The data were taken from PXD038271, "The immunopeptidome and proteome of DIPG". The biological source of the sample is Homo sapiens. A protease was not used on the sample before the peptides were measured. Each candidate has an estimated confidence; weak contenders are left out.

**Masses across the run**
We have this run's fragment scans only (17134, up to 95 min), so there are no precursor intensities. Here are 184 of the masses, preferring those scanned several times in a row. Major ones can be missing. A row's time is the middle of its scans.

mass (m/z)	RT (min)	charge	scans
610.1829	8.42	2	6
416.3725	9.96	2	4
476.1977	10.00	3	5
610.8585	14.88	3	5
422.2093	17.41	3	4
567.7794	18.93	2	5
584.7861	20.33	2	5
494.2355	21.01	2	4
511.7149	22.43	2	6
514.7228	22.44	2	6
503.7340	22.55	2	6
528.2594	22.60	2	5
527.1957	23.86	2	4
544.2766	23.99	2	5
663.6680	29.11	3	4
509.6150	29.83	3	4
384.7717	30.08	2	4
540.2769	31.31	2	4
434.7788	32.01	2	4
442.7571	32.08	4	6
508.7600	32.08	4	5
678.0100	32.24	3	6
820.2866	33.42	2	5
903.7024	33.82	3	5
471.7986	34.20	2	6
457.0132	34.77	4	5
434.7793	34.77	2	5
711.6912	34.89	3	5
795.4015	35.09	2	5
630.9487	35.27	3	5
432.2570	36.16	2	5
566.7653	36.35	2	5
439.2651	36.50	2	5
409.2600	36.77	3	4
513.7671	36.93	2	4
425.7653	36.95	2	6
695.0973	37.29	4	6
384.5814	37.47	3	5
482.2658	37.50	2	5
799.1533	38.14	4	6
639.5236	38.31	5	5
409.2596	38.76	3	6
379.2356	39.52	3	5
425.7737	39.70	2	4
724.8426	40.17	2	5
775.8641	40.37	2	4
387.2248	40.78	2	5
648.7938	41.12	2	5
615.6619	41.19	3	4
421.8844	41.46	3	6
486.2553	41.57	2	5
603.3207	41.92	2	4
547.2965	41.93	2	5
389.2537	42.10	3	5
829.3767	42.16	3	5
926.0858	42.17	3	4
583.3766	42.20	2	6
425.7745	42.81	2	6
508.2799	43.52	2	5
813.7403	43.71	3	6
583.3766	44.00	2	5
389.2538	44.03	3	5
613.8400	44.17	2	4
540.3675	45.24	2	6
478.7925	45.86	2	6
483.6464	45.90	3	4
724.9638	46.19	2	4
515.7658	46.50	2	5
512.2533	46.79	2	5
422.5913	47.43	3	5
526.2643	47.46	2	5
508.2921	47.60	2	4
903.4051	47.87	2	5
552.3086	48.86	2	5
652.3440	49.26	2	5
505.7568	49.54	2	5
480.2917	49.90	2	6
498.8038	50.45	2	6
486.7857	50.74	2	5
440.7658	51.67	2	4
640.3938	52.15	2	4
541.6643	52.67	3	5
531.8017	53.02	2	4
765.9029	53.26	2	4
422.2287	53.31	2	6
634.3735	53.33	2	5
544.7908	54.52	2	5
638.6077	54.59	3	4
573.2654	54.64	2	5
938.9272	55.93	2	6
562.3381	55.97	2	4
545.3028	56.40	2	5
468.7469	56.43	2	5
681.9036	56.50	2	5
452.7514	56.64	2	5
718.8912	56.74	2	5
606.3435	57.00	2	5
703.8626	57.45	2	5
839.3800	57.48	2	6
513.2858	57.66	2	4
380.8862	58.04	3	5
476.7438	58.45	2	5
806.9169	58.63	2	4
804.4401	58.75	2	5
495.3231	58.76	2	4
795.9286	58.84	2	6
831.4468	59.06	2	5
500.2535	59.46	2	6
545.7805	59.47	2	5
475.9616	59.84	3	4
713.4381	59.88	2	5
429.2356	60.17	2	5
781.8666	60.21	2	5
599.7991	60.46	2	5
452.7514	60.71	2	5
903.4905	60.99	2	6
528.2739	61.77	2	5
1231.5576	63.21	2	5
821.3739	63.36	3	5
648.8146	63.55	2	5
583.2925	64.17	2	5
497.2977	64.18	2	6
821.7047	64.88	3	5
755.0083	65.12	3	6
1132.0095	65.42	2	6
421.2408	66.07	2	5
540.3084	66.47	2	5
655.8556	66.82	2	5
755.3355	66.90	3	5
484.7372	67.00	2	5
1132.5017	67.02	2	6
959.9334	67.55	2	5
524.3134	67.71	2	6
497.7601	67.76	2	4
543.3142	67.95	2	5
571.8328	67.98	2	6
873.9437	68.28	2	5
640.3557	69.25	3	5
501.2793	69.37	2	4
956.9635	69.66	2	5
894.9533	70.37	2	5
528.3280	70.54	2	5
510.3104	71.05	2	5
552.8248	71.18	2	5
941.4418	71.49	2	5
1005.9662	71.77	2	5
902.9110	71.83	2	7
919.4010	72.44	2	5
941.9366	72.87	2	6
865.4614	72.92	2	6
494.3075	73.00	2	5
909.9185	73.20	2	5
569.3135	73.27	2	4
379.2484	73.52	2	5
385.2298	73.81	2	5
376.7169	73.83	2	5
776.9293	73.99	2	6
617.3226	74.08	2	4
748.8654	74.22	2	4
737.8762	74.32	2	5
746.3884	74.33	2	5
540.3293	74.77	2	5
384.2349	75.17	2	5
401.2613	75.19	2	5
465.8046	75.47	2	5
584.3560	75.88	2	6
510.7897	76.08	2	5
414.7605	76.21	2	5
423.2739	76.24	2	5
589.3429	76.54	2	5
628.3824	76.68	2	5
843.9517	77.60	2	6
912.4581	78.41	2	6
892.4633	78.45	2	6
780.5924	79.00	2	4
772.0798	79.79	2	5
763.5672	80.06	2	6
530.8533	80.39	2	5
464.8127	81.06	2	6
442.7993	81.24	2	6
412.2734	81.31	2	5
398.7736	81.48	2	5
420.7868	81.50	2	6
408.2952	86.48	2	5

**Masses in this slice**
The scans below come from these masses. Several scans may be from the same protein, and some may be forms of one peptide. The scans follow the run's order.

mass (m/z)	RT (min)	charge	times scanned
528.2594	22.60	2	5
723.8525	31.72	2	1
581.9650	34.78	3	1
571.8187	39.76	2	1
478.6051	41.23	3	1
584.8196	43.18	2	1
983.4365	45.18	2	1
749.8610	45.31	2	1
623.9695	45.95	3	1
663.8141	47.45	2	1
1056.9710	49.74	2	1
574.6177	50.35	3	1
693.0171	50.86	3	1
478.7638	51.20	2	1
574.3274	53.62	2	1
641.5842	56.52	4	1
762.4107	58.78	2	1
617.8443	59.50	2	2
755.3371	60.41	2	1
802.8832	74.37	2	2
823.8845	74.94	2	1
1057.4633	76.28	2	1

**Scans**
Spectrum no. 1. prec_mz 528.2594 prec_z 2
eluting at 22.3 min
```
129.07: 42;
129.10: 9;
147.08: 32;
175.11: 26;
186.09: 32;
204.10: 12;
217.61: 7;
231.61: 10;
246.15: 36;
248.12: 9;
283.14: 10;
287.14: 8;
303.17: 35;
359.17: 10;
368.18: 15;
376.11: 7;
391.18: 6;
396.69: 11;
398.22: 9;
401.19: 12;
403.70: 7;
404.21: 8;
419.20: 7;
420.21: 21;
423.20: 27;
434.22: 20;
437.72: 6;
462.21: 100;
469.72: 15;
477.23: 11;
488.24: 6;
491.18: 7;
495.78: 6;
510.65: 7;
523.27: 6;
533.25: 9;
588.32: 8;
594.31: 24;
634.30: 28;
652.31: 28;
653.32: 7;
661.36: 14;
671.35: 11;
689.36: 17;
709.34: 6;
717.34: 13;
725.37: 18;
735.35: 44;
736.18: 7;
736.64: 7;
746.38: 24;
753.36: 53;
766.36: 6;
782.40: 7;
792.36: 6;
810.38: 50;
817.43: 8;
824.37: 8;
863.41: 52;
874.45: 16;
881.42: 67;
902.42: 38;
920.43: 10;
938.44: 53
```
Match: [Gln->pyro-Glu]-QPTGRETGVQ
Chance of being right: 99%
Other contenders: none found
Protein: Probable cysteine--tRNA ligase, mitochondrial (CARS2, Q9HA77)
Assignments:
753.36  b7+
810.38  b8+
735.35  b7-H2O+
129.07  y1-H2O+
246.15  y2+
303.17  y3+
147.08  y1+
634.30  b6-H2O+
652.31  b6+
746.38  y7+
725.37  a7+
689.36  y6+
368.18  b7-H2O++
671.35  y6-H2O+
396.69  b8-H2O++
533.25  y5+
404.21  y4+
792.36  b8-H2O+
523.27  b5+

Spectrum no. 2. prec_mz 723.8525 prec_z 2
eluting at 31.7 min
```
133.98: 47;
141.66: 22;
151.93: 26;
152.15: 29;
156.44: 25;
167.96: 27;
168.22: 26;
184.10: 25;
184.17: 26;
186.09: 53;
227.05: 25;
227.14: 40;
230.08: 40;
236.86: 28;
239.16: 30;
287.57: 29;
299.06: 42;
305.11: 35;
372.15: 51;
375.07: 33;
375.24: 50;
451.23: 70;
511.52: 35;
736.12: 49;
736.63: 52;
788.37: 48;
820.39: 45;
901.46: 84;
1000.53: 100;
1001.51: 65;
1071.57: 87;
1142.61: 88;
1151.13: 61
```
Match: IREGM[Oxidation]GQLVAANDG
Chance of being right: 90%
Other contenders: none found
Protein: Pygopus homolog 2 (PYGO2, Q9BRQ0)
Assignments:
1000.53  b9+
1142.61  b11+
1071.57  b10+
901.46  b8+
451.23  b8++
372.15  int AAND
788.37  b7+
305.11  y3+

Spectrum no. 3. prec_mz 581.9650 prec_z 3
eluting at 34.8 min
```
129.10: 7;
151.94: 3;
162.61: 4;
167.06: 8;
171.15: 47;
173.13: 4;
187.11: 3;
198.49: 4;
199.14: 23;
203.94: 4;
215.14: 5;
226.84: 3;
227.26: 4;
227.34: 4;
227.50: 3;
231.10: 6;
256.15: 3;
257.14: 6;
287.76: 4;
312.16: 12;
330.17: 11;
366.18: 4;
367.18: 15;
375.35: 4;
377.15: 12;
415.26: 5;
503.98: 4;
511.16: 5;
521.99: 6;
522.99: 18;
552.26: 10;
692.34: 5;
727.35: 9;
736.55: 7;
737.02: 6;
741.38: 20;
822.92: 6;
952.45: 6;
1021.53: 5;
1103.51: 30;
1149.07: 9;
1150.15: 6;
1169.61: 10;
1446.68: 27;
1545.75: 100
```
Match: VVVTEIPKEEKDPGM[Oxidation]G
Chance of being right: 90%
Other contenders: none found
Protein: 60 kDa heat shock protein, mitochondrial (HSPD1, P10809)
Assignments:
1545.75  y14+
171.15  a2+
1103.51  y10+
1446.68  y13+
199.14  b2+
312.16  int VTE-H2O
377.15  y4+
330.17  int VTE
552.26  y10++
822.92  y15++
231.10  int TE

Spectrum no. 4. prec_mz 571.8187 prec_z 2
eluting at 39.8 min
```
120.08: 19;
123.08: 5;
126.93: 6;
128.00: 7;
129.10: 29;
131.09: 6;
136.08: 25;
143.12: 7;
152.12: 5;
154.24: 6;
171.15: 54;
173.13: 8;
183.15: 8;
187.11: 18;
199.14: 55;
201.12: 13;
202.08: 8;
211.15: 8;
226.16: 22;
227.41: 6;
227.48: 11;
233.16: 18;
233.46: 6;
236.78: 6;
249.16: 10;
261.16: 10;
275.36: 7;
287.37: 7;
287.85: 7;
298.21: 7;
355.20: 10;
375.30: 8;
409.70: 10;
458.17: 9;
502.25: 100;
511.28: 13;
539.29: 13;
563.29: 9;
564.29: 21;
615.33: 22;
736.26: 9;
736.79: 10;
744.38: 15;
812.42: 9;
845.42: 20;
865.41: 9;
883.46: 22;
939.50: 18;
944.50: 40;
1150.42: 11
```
Compared with scan 3, the neutral mass is about 601.25 Da lighter. Recurring here: that scan's b2+. Shifted by that mass: scan 3's y10+ to 502.25 (y4+ here), y13+ to 845.42 (y7+ here), y14+ to 944.50 (y8+ here).
Match: VVVTEIPKEE
Chance of being right: 99%
Other contenders: none found
Protein: 60 kDa heat shock protein, mitochondrial (HSPD1, P10809)
Assignments:
502.25  y4+
199.14  b2+
171.15  a2+
944.50  y8+
226.16  int PK
845.42  y7+
744.38  y6+
201.12  int VT
355.20  int PKE
173.13  int VT-CO
183.15  int IP-CO
211.15  int IP
298.21  b3+

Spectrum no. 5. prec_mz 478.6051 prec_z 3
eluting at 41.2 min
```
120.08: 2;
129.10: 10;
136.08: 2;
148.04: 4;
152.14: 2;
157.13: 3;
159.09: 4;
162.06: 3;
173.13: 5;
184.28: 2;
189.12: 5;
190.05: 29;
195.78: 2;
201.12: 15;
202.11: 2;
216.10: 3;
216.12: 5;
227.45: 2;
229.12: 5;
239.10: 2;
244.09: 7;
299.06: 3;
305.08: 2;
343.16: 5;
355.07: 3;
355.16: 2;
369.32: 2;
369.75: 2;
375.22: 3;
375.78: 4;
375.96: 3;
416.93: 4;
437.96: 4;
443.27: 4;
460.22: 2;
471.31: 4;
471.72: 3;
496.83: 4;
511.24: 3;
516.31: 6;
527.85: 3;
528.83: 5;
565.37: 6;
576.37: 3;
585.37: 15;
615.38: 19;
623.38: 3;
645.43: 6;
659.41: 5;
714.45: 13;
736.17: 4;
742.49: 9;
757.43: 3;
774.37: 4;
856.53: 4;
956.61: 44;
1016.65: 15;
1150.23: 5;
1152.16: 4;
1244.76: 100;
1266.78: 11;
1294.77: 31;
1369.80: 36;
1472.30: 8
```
Match: [Acetyl]-M[Oxidation]DLSGVKKKSLLG
Chance of being right: 90%
Other contenders: none found
Protein: RNA-binding protein with serine-rich domain 1 (RNPS1, Q15287)
Assignments:
1244.76  y12+
1294.77  b12-CH4SO+
190.05  b1+
1016.65  y10+
565.37  y11++
645.43  y6+
189.12  y2+
162.06  a1+
305.08  b2+

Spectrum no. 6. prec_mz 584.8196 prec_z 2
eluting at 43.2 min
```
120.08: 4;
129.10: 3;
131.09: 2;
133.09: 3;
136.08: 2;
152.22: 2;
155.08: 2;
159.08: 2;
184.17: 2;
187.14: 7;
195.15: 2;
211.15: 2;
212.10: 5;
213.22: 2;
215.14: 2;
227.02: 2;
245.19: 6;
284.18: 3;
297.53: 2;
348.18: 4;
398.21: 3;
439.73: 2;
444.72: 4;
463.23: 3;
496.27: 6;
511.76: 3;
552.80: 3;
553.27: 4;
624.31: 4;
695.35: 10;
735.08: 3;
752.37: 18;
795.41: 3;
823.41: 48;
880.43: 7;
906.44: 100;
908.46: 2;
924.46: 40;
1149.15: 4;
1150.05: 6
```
Match: PRSPDAAGATIL
Chance of being right: 99%
Other contenders: none found
Protein: Glutathione hydrolase 7 (GGT7, Q9UJ14)
Assignments:
906.44  b10-H2O+
823.41  b9+
924.46  b10+
752.37  b8+
695.35  b7+
187.14  int TI-CO
245.19  y2+
553.27  b5+
624.31  b6+
348.18  b7++
795.41  a9+
215.14  int TI

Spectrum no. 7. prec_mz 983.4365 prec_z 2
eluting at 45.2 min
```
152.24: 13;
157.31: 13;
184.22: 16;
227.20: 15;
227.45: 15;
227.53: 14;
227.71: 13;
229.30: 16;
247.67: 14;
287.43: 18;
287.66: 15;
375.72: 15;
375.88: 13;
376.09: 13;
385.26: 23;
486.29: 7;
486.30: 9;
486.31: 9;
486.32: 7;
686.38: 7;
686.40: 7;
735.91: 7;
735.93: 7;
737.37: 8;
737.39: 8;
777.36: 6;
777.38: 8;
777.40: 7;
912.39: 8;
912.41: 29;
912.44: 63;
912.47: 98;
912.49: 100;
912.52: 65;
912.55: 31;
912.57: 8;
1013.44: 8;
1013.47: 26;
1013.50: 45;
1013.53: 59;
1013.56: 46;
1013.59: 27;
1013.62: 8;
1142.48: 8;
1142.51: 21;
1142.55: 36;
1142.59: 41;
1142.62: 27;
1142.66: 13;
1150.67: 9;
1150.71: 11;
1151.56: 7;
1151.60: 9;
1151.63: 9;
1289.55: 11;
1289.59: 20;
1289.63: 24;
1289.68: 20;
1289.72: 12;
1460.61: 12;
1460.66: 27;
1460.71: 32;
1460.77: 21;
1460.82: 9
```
Match: SSDSEGNFETPEAETPIR
Chance of being right: 90%
Other contenders: none found
Protein: Transforming acidic coiled-coil-containing protein 1 (TACC1, O75410)
Assignments:
912.47  y8+
1013.53  y9+
1142.59  y10+
1460.71  y13+
1289.63  y11+
385.26  y3+
486.31  y4+
686.38  y6+

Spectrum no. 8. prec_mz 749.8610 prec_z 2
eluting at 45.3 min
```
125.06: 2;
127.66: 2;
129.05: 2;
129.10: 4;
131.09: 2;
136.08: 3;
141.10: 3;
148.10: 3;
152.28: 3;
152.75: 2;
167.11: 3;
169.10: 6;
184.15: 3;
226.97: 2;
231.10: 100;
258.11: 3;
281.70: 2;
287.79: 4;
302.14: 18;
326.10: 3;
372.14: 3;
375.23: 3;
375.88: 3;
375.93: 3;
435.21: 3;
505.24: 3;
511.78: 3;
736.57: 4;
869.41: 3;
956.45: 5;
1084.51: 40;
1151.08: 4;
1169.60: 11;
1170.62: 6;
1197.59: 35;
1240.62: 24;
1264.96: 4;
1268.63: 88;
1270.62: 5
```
Match: [Acetyl]-AEEQVNRSAGLAPD
Chance of being right: 90%
Other contenders: none found
Protein: Adenosine 5'-monophosphoramidase HINT3 (HINT3, Q9NQE9)
Assignments:
231.10  y2+
1268.63  b12+
1084.51  b10+
1197.59  b11+
302.14  y3+
1169.60  a11+
169.10  int AP
956.45  b8+
372.14  b3+
869.41  b7+
505.24  b9-H2O++
435.21  b7++
141.10  int AP-CO
258.11  int EQ

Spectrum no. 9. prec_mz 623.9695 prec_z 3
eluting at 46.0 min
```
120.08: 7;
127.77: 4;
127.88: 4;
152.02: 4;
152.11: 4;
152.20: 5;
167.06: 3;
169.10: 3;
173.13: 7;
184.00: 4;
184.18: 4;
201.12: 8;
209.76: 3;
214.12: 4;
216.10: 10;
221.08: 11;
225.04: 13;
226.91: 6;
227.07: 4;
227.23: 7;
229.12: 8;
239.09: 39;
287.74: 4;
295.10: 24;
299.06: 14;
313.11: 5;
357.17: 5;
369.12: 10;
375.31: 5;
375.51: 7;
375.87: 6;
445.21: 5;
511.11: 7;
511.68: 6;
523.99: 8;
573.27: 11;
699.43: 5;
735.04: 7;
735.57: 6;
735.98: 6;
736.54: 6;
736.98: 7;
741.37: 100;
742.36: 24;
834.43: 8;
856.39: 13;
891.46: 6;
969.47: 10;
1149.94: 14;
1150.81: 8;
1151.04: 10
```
Match: LDQSELSQLDPASSRSH
Chance of being right: 90%
Other contenders: none found
Protein: Reticulophagy regulator 3 (RETREG3, Q86VR2)
Assignments:
741.37  y7+
856.39  y8+
573.27  y5+
969.47  y9+
229.12  b2+
201.12  a2+
357.17  b3+

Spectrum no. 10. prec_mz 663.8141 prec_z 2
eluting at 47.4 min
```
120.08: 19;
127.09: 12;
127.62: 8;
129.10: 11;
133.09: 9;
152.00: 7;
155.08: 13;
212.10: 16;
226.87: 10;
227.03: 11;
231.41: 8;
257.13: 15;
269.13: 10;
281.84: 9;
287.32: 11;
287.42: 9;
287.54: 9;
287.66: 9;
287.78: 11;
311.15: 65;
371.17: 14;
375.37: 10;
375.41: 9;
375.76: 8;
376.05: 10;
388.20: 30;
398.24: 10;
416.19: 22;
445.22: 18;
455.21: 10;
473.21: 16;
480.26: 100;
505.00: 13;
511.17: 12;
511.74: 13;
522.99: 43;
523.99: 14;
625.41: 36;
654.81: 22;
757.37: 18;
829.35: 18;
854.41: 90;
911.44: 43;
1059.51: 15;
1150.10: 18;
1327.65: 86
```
Match: GPGGFGPGGYPGGIH
Chance of being right: 99%
Other contenders: none found
Protein: Keratin, type II cytoskeletal 2 epidermal (KRT2, P35908) (or a close relative), a common contaminant
Assignments:
480.26  y5+
854.41  y9+
911.44  y10+
388.20  a5+
416.19  b5+
654.81  precursor-H2O++
120.08  F immonium
757.37  y8+
829.35  b10-H2O+
445.22  a6+
473.21  b6+
212.10  b3+
155.08  b2+
127.09  a2+
269.13  b4+
455.21  b6-H2O+

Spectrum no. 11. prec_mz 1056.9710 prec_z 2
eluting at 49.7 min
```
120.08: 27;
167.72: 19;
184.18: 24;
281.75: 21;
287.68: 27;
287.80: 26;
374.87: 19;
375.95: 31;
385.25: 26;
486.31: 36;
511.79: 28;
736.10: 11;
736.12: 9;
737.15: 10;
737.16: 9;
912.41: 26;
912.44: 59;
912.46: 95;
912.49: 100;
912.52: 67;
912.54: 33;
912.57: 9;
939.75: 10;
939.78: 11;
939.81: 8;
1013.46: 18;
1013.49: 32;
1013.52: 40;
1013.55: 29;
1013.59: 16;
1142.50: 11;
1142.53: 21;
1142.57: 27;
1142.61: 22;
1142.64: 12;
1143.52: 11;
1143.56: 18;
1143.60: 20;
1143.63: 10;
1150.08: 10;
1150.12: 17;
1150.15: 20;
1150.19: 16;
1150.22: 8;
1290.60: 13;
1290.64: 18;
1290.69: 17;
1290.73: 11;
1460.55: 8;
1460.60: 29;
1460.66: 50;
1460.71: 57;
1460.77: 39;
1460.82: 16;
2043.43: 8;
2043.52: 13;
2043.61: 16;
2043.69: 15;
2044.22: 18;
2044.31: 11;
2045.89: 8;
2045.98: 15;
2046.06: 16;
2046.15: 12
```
Relative to scan 7, the neutral mass is about 147.07 Da heavier. Shared peaks include that scan's y3+, y4+, y9+, y10+ and y13+.
Match: FSSDSEGNFETPEAETPIR
Chance of being right: 90%
Other contenders: none found
Protein: Transforming acidic coiled-coil-containing protein 1 (TACC1, O75410)
Assignments:
912.49  y8+
1460.71  y13+
1013.52  y9+
486.31  y4+
1142.57  y10+
120.08  F immonium
385.25  y3+

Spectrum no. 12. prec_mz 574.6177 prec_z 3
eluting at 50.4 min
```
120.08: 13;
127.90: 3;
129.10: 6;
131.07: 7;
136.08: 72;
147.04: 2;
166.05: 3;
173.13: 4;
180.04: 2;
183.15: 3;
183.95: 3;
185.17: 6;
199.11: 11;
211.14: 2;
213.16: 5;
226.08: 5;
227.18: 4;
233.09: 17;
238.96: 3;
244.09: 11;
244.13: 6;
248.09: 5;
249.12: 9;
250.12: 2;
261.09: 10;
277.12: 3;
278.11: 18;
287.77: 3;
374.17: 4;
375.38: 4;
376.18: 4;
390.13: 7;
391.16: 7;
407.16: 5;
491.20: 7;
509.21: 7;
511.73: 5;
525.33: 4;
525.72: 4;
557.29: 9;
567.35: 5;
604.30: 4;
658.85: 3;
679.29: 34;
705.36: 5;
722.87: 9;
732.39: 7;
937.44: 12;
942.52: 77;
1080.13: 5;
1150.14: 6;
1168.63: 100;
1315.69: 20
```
Match: YNEFPEPIKLDKND
Chance of being right: 99%
Other contenders: none found
Protein: Ras-related protein Rab-7a (RAB7A, P51149)
Assignments:
1168.63  y10+
942.52  y8+
136.08  Y immonium
1315.69  y11+
278.11  b2+
120.08  F immonium
244.09  int NE
261.09  b2-NH3+
249.12  int EF-CO
722.87  y12++
491.20  y4+
732.39  y6+
390.13  b3-NH3+
391.16  int NEF
244.13  int DK
567.35  int PIKLD
248.09  y2+
407.16  b3+
226.08  int NE-H2O
604.30  y5+
376.18  y3+
277.12  int EF
183.15  int PI-CO
211.14  int PI
250.12  a2+

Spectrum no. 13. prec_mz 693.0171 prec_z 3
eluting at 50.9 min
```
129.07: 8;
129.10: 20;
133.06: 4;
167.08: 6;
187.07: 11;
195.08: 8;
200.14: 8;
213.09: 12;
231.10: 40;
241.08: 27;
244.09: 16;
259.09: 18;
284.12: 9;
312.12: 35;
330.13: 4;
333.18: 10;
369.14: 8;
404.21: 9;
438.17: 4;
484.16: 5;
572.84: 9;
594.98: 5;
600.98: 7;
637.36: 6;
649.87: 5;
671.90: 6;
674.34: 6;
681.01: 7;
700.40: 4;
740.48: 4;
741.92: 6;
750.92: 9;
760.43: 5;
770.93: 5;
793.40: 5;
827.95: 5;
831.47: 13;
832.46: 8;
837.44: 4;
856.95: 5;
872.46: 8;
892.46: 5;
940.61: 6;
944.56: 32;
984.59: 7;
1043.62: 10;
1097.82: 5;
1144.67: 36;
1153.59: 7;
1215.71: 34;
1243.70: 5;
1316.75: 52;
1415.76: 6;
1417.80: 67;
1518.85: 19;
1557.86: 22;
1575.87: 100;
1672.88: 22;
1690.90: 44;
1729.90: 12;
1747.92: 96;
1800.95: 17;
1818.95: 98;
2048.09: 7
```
Match: EEAGDGTTTATVLARSIAKEG
Chance of being right: 99%
Other contenders: none found
Protein: 60 kDa heat shock protein, mitochondrial (HSPD1, P10809)
Assignments:
1575.87  y16+
1818.95  y19+
1747.92  y18+
1417.80  y14+
1316.75  y13+
1690.90  y17+
231.10  a2+
1144.67  y11+
312.12  b3-H2O+
1215.71  y12+
944.56  y9+
241.08  b2-H2O+
1672.88  y17-H2O+
1557.86  y16-H2O+
1518.85  y15+
259.09  b2+
1800.95  y19-H2O+
244.09  int AGD
831.47  y8+
1729.90  y18-H2O+
187.07  y2-H2O+
333.18  y3+
1043.62  y10+
750.92  y15-H2O++
572.84  y11++
404.21  y4+
200.14  int AK
369.14  b4-H2O+
129.07  int AG
484.16  b5-H2O+
649.87  y13-H2O++
760.43  y7+
837.44  y17-NH3++
330.13  b3+
700.40  y14-H2O++

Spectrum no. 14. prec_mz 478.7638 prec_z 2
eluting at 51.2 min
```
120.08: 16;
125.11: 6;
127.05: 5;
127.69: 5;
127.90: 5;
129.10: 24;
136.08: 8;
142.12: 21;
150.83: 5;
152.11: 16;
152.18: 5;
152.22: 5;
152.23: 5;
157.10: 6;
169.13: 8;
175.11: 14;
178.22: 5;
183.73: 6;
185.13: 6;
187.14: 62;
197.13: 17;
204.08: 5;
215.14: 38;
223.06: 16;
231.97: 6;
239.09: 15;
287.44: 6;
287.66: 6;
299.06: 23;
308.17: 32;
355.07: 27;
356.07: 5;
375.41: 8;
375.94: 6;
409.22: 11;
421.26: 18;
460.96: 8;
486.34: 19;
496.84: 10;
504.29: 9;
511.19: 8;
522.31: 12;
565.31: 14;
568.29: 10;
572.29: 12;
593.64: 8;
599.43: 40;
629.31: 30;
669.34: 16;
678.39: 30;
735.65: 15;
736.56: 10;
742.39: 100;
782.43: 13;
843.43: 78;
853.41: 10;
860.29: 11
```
Match: LTLGHLM[Oxidation]GV
Chance of being right: 99%
Other contenders: none found
Protein: Phenylalanine--tRNA ligase alpha subunit (FARSA, Q9Y285)
Assignments:
742.39  y7+
843.43  y8+
187.14  a2+
215.14  b2+
308.17  int LGH
629.31  y6+
678.39  y7-CH4SO+
421.26  int LGHL
197.13  b2-H2O+
565.31  y6-CH4SO+
175.11  y2+
782.43  b7+
522.31  b5+
572.29  y5+
409.22  int TLGH
504.29  b5-H2O+
157.10  y2-H2O+

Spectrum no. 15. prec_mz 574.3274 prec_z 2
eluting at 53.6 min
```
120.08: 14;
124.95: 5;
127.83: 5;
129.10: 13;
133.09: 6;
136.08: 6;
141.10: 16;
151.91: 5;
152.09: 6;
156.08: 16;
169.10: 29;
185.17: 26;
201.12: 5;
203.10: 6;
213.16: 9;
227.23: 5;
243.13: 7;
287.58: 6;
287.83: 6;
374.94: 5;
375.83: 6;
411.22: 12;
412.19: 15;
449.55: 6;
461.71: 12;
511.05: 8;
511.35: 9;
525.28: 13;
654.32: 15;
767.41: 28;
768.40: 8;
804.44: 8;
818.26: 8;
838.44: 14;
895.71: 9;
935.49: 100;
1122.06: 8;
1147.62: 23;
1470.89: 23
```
Match: IVPALEIANAH
Chance of being right: 99%
Other contenders: none found
Protein: 60 kDa heat shock protein, mitochondrial (HSPD1, P10809)
Assignments:
935.49  y9+
169.10  int PA
767.41  y7+
185.17  a2+
141.10  int PA-CO
156.08  y1+
412.19  y4+
654.32  y6+
838.44  y8+
525.28  y5+
411.22  int PALE
213.16  b2+
243.13  int LE

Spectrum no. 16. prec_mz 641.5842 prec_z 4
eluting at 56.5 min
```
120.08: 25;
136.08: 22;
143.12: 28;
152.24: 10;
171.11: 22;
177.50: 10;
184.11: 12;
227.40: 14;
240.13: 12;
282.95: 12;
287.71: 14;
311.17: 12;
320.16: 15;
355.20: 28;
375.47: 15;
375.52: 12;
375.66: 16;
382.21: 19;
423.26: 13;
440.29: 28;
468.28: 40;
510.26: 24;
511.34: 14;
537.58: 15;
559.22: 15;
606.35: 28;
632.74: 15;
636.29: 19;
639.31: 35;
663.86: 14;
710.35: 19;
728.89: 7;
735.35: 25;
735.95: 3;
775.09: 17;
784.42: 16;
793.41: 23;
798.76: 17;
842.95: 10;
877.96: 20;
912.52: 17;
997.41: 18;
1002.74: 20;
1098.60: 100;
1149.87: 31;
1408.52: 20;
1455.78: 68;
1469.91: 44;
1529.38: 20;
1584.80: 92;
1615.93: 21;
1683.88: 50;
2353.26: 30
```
Match: AVPAAAAQEAVEEDIPIAKERTHF
Chance of being right: 90%
Other contenders: none found
Protein: Large ribosomal subunit protein bL12m (MRPL12, P52815)
Assignments:
1098.60  y9+
1584.80  y13+
1455.78  y12+
1683.88  y14+
606.35  y10++
143.12  a2+
120.08  F immonium
171.11  b2+
877.96  y15++
382.21  int PAAAA
663.86  y11++
311.17  int PAAA
240.13  int PAA

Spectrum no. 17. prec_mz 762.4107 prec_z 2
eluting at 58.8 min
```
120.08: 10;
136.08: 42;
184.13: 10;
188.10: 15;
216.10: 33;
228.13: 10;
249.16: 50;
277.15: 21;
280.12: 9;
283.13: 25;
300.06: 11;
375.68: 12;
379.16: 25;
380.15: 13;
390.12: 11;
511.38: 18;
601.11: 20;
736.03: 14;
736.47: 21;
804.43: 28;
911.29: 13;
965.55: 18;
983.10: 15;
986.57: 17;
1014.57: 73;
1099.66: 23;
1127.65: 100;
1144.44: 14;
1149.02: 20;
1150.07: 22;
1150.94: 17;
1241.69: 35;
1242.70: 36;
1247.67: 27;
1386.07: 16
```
Match: YIIEREPLINTY
Chance of being right: 90%
Other contenders: none found
Protein: Trafficking protein particle complex subunit 5 (TRAPPC5, Q8IUR0)
Assignments:
1127.65  b9+
1014.57  b8+
249.16  a2+
136.08  Y immonium
1241.69  b10+
216.10  int NT
804.43  b6+
1247.67  y10+
379.16  y3-H2O+
283.13  y2+
1099.66  a9+
277.15  b2+
986.57  a8+
188.10  int NT-CO
380.15  y3-NH3+
228.13  int IN

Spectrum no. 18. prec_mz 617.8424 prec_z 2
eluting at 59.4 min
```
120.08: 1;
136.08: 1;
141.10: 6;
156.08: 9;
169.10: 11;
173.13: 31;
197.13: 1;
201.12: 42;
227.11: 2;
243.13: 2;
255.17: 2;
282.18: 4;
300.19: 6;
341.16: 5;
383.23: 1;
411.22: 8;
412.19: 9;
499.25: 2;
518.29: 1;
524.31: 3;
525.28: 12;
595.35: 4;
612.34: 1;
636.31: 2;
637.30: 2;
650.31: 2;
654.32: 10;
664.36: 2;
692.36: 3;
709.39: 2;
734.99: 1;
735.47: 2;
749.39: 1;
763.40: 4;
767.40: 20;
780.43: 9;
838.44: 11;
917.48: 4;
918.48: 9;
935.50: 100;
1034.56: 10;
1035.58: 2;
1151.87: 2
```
Against scan 15, the neutral mass is about 87.03 Da heavier. Shared peaks include scan 15's y1+, y4+, y5+, y6+, y7+, y8+ and y9+. Moved by the same mass: that scan's b2+ to 300.19 (b3+ here).
Match: SIVPALEIANAH
Chance of being right: 99%
Other contenders: none found
Protein: 60 kDa heat shock protein, mitochondrial (HSPD1, P10809)
Assignments:
935.50  y9+
201.12  b2+
173.13  a2+
767.40  y7+
525.28  y5+
169.10  int PA
838.44  y8+
654.32  y6+
1034.56  y10+
412.19  y4+
156.08  y1+
918.48  y9-NH3+
411.22  int PALE
141.10  int PA-CO
300.19  b3+
341.16  y3+
917.48  y9-H2O+
282.18  b3-H2O+
595.35  int PALEIA
524.31  int PALEI
227.11  y2+
636.31  y6-H2O+
243.13  int LE
637.30  y6-NH3+
197.13  int VP

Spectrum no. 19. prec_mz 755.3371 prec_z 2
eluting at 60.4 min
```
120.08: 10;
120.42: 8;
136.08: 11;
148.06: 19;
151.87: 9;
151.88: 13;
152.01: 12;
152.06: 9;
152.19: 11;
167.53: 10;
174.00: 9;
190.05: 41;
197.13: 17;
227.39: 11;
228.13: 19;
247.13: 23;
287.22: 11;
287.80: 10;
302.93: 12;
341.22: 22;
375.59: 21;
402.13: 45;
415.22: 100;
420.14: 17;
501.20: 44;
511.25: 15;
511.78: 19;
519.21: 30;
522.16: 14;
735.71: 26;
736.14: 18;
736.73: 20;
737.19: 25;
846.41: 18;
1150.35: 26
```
Match: [Acetyl]-M[Oxidation]ETVISSDSSPAVE
Chance of being right: 90%
Other contenders: none found
Protein: 5'-AMP-activated protein kinase subunit gamma-1 (PRKAG1, P54619)
Assignments:
415.22  y4+
402.13  b3-H2O+
501.20  b4-H2O+
190.05  b1+
519.21  b4+
247.13  y2+
148.06  y1+
420.14  b3+

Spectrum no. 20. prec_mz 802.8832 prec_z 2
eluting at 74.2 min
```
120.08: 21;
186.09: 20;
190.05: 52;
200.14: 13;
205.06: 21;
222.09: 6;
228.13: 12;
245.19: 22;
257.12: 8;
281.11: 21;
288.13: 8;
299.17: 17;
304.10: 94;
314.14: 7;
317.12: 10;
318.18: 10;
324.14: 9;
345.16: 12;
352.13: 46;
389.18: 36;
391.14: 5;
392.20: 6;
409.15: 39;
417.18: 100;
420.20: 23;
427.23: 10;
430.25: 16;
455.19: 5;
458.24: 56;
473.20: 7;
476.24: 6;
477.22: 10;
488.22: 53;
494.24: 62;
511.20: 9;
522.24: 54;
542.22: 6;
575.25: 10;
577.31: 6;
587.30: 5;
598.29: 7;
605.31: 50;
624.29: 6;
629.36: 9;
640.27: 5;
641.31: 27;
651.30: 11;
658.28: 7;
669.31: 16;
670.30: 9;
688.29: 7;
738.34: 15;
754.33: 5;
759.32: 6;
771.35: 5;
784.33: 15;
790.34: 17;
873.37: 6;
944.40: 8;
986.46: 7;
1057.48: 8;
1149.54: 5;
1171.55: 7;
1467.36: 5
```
Match: [Acetyl]-M[Oxidation]NLASQSGEAGAGQLL
Chance of being right: 99%
Other contenders: none found
Protein: WD repeat domain phosphoinositide-interacting protein 2 (WIPI2, Q9Y4P8)
Assignments:
417.18  b3+
304.10  b2+
488.22  b4+
190.05  b1+
389.18  a3+
245.19  y2+
186.09  int GAG
790.34  b7+
299.17  int NLA
575.25  b5+
629.36  y7+
257.12  int AGQ
314.14  int GAGQ

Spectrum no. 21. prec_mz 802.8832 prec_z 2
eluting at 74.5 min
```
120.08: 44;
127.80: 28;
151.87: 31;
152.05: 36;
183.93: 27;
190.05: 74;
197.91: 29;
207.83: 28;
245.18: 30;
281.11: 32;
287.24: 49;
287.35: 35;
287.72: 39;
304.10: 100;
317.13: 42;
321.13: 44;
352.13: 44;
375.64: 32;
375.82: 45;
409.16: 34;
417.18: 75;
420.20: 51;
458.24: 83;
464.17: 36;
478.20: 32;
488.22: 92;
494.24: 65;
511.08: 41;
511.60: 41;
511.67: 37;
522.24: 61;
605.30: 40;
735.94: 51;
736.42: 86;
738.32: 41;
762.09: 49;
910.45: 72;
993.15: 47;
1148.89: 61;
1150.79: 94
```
The same precursor as scan 20 and at about the same time. Recurring here: scan 20's b1+, b2+, b3+, b4+ and y2+.
Match: [Acetyl]-M[Oxidation]NLASQSGEAGAGQLL
Chance of being right: 90%
Other contenders: none found
Protein: WD repeat domain phosphoinositide-interacting protein 2 (WIPI2, Q9Y4P8)
Assignments:
304.10  b2+
488.22  b4+
417.18  b3+
190.05  b1+
245.18  y2+

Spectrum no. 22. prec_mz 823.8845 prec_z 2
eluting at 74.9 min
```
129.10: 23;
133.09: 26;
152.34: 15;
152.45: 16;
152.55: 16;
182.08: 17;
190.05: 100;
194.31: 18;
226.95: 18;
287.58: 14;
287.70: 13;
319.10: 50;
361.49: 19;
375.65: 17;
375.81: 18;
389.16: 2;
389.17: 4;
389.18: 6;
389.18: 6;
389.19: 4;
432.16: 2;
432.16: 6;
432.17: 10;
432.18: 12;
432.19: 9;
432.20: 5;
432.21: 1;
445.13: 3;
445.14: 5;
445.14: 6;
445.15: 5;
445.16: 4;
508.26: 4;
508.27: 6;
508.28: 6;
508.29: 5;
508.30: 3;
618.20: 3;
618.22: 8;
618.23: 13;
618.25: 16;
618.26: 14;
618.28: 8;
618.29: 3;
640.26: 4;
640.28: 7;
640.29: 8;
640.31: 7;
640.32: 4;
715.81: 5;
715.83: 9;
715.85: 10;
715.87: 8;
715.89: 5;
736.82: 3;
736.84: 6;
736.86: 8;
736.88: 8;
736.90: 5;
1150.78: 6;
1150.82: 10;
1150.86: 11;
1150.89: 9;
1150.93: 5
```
Match: [Acetyl]-M[Oxidation]ELGELLYNKSEY
Chance of being right: 99%
Other contenders: none found
Protein: Dynactin subunit 5 (DCTN5, Q9BTE1)
Assignments:
190.05  b1+
319.10  b2+
182.08  y1+
618.25  b5+
432.18  b3+
640.29  y5+

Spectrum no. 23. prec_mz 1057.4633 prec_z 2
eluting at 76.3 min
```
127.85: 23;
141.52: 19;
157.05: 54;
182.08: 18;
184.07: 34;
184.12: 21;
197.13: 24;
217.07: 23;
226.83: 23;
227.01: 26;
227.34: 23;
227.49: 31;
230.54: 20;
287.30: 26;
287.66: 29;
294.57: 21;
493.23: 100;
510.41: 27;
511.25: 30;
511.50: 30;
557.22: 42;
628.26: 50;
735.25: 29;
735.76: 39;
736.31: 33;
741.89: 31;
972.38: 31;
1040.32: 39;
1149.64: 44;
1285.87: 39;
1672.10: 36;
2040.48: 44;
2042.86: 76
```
Match: [Acetyl]-AAENEASQESALGAYSPVDY
Chance of being right: 90%
Other contenders: none found
Protein: Glutathione hydrolase 7 (GGT7, Q9UJ14)
Assignments:
493.23  y4+
628.26  b6+
557.22  b5+
972.38  b9+
182.08  y1+

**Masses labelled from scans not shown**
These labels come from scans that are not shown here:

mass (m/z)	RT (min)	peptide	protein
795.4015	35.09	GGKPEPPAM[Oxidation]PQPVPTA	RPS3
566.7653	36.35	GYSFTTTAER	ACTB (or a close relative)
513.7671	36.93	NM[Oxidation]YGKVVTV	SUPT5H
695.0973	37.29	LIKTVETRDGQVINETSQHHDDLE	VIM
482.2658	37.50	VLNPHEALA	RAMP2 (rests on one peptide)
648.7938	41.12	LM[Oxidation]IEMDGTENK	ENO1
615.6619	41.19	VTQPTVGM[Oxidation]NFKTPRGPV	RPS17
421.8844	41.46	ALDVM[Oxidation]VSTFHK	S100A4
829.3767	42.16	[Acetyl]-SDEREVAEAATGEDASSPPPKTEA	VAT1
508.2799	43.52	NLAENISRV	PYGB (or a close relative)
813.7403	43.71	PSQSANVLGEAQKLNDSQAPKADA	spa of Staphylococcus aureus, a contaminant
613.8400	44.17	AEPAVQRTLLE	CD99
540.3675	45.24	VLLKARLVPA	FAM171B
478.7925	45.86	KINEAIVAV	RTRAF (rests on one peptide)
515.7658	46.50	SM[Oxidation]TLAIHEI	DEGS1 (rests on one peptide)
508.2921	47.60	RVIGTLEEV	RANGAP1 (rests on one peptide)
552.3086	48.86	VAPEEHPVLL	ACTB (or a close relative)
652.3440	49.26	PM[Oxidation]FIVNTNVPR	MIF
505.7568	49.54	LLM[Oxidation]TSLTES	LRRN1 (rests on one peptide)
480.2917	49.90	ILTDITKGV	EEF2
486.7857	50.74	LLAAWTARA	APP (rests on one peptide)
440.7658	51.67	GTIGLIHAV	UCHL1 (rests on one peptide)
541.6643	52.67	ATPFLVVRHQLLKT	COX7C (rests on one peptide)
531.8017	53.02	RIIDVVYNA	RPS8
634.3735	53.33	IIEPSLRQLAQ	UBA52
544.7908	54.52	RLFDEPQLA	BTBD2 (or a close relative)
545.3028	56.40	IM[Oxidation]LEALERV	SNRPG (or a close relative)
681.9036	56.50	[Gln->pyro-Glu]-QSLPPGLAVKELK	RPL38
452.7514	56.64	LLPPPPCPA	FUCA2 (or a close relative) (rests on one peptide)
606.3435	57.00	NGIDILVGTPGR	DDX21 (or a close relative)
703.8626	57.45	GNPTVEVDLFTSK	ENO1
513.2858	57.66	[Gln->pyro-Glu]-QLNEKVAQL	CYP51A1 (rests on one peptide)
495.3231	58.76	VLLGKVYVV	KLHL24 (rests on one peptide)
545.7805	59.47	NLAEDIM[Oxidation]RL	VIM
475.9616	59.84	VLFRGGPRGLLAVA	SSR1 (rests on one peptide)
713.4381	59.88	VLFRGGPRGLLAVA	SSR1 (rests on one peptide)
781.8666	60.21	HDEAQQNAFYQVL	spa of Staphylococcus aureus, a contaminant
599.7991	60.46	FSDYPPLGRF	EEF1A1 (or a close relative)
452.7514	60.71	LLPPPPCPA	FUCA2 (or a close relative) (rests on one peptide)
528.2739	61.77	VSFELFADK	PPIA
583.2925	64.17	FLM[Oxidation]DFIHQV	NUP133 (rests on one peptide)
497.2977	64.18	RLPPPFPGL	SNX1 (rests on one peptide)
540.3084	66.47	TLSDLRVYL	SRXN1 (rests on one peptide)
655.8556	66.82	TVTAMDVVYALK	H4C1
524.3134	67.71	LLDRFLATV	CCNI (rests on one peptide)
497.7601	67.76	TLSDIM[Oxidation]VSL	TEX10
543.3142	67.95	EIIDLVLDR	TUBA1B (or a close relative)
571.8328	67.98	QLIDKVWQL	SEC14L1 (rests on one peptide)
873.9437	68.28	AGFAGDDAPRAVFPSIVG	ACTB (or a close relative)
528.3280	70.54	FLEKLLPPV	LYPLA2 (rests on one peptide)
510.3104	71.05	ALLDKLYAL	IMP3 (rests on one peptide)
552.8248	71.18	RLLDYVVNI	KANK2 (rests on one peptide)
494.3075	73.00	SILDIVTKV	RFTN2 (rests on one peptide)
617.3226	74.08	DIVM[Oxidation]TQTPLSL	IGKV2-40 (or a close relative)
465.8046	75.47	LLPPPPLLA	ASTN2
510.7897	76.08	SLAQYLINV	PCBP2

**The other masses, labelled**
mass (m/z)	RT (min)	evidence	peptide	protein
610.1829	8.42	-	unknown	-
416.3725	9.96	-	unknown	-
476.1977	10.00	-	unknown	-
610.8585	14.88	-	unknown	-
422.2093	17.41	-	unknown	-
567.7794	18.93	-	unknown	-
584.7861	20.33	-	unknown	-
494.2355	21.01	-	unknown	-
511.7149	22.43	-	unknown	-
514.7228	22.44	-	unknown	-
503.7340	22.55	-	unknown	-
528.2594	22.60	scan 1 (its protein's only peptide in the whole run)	[Gln->pyro-Glu]-QPTGRETGVQ	CARS2 (rests on one peptide)
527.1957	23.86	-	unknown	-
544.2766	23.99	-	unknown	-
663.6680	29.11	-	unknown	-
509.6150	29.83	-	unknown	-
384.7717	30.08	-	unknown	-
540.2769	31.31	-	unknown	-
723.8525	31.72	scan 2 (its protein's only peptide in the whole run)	IREGM[Oxidation]GQLVAANDG	PYGO2 (rests on one peptide)
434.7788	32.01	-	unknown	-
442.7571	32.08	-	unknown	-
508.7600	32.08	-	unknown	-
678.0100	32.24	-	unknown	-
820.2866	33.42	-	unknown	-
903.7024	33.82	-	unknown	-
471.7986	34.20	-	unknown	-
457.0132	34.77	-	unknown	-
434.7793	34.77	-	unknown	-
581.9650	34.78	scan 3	VVVTEIPKEEKDPGM[Oxidation]G	HSPD1
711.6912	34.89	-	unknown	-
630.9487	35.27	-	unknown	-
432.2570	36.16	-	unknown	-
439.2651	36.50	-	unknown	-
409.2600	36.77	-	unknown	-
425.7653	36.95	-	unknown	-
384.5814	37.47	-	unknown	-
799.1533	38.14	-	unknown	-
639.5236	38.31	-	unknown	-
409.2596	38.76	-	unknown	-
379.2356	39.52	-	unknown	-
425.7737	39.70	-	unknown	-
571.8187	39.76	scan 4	VVVTEIPKEE	HSPD1
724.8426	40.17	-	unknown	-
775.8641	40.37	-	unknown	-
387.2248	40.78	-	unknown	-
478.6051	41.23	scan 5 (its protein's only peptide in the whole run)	[Acetyl]-M[Oxidation]DLSGVKKKSLLG	RNPS1 (rests on one peptide)
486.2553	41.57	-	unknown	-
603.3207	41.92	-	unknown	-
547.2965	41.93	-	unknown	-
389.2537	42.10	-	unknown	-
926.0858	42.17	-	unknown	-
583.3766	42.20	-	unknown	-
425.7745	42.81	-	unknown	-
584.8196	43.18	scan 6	PRSPDAAGATIL	GGT7
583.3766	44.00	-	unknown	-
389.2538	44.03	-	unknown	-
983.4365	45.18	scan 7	SSDSEGNFETPEAETPIR	TACC1
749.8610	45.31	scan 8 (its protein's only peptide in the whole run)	[Acetyl]-AEEQVNRSAGLAPD	HINT3 (rests on one peptide)
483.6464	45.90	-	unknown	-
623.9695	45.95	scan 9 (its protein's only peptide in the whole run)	LDQSELSQLDPASSRSH	RETREG3 (rests on one peptide)
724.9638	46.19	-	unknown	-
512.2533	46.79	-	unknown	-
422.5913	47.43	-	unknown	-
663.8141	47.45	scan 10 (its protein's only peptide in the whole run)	GPGGFGPGGYPGGIH	KRT2 (or a close relative), a contaminant (rests on one peptide)
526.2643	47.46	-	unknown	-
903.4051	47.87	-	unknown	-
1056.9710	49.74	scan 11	FSSDSEGNFETPEAETPIR	TACC1
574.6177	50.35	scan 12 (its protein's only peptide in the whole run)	YNEFPEPIKLDKND	RAB7A (rests on one peptide)
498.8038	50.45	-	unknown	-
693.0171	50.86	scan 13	EEAGDGTTTATVLARSIAKEG	HSPD1
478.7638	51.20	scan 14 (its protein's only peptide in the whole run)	LTLGHLM[Oxidation]GV	FARSA (rests on one peptide)
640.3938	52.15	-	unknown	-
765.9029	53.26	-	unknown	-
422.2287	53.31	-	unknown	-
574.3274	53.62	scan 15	IVPALEIANAH	HSPD1
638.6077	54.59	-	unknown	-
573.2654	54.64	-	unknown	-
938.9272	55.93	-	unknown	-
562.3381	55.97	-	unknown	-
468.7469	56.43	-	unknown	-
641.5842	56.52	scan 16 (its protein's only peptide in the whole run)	AVPAAAAQEAVEEDIPIAKERTHF	MRPL12 (rests on one peptide)
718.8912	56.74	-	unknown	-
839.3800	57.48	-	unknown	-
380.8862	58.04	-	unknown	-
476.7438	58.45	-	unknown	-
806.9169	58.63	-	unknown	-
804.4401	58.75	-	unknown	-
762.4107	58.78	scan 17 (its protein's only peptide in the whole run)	YIIEREPLINTY	TRAPPC5 (rests on one peptide)
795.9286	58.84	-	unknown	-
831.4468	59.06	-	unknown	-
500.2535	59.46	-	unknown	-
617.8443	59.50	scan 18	SIVPALEIANAH	HSPD1
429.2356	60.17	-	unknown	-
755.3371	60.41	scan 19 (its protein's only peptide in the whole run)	[Acetyl]-M[Oxidation]ETVISSDSSPAVE	PRKAG1 (rests on one peptide)
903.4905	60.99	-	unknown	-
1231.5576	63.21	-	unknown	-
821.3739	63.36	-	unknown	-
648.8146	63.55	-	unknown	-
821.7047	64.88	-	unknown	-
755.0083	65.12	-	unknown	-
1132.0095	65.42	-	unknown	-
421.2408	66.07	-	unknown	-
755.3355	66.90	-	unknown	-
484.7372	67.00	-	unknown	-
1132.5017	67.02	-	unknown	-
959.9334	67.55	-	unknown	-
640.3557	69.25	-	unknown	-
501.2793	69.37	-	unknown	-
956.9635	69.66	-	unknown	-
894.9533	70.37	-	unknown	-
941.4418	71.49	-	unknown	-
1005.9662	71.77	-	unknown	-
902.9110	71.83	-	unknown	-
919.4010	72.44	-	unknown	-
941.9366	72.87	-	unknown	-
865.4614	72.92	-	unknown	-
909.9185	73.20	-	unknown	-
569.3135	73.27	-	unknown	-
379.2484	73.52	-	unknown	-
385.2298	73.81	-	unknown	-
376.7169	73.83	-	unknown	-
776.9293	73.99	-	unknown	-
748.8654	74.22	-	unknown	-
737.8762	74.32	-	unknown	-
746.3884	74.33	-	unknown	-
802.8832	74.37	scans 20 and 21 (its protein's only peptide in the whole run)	[Acetyl]-M[Oxidation]NLASQSGEAGAGQLL	WIPI2 (rests on one peptide)
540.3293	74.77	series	likely an ethoxylated polymer, in a series 44.026 Da apart in neutral mass	-
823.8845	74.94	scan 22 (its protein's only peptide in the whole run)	[Acetyl]-M[Oxidation]ELGELLYNKSEY	DCTN5 (rests on one peptide)
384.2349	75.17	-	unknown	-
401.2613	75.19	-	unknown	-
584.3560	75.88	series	likely an ethoxylated polymer, in a series 44.026 Da apart in neutral mass	-
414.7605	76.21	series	likely an ethoxylated polymer, in a series 44.026 Da apart in neutral mass	-
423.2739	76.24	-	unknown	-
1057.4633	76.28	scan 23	[Acetyl]-AAENEASQESALGAYSPVDY	GGT7
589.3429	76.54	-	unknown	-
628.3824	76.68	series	likely an ethoxylated polymer, in a series 44.026 Da apart in neutral mass	-
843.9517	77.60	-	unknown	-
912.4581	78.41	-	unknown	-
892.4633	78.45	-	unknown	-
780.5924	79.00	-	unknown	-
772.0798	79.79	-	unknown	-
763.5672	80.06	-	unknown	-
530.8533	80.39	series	likely an ethoxylated polymer, in a series 44.026 Da apart in neutral mass	-
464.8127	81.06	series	likely an ethoxylated polymer, in a series 44.026 Da apart in neutral mass	-
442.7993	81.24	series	likely an ethoxylated polymer, in a series 44.026 Da apart in neutral mass	-
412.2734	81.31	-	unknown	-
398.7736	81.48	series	likely an ethoxylated polymer, in a series 44.026 Da apart in neutral mass	-
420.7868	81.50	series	likely an ethoxylated polymer, in a series 44.026 Da apart in neutral mass	-
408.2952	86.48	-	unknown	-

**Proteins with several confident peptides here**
- Scans 3, 4, 13, 15 and 18: 5 peptides of 60 kDa heat shock protein, mitochondrial (HSPD1, P10809). These scans cover residues 107-127, 256-267 and 544-559 of its 573 residues.
- Scans 6 and 23: 2 peptides of Glutathione hydrolase 7 (GGT7, Q9UJ14). These scans cover residues 2-21 and 651-662 of its 662 residues.
- Scans 7 and 11: 2 peptides of Transforming acidic coiled-coil-containing protein 1 (TACC1, O75410). These scans cover residues 53-71 of its 805 residues.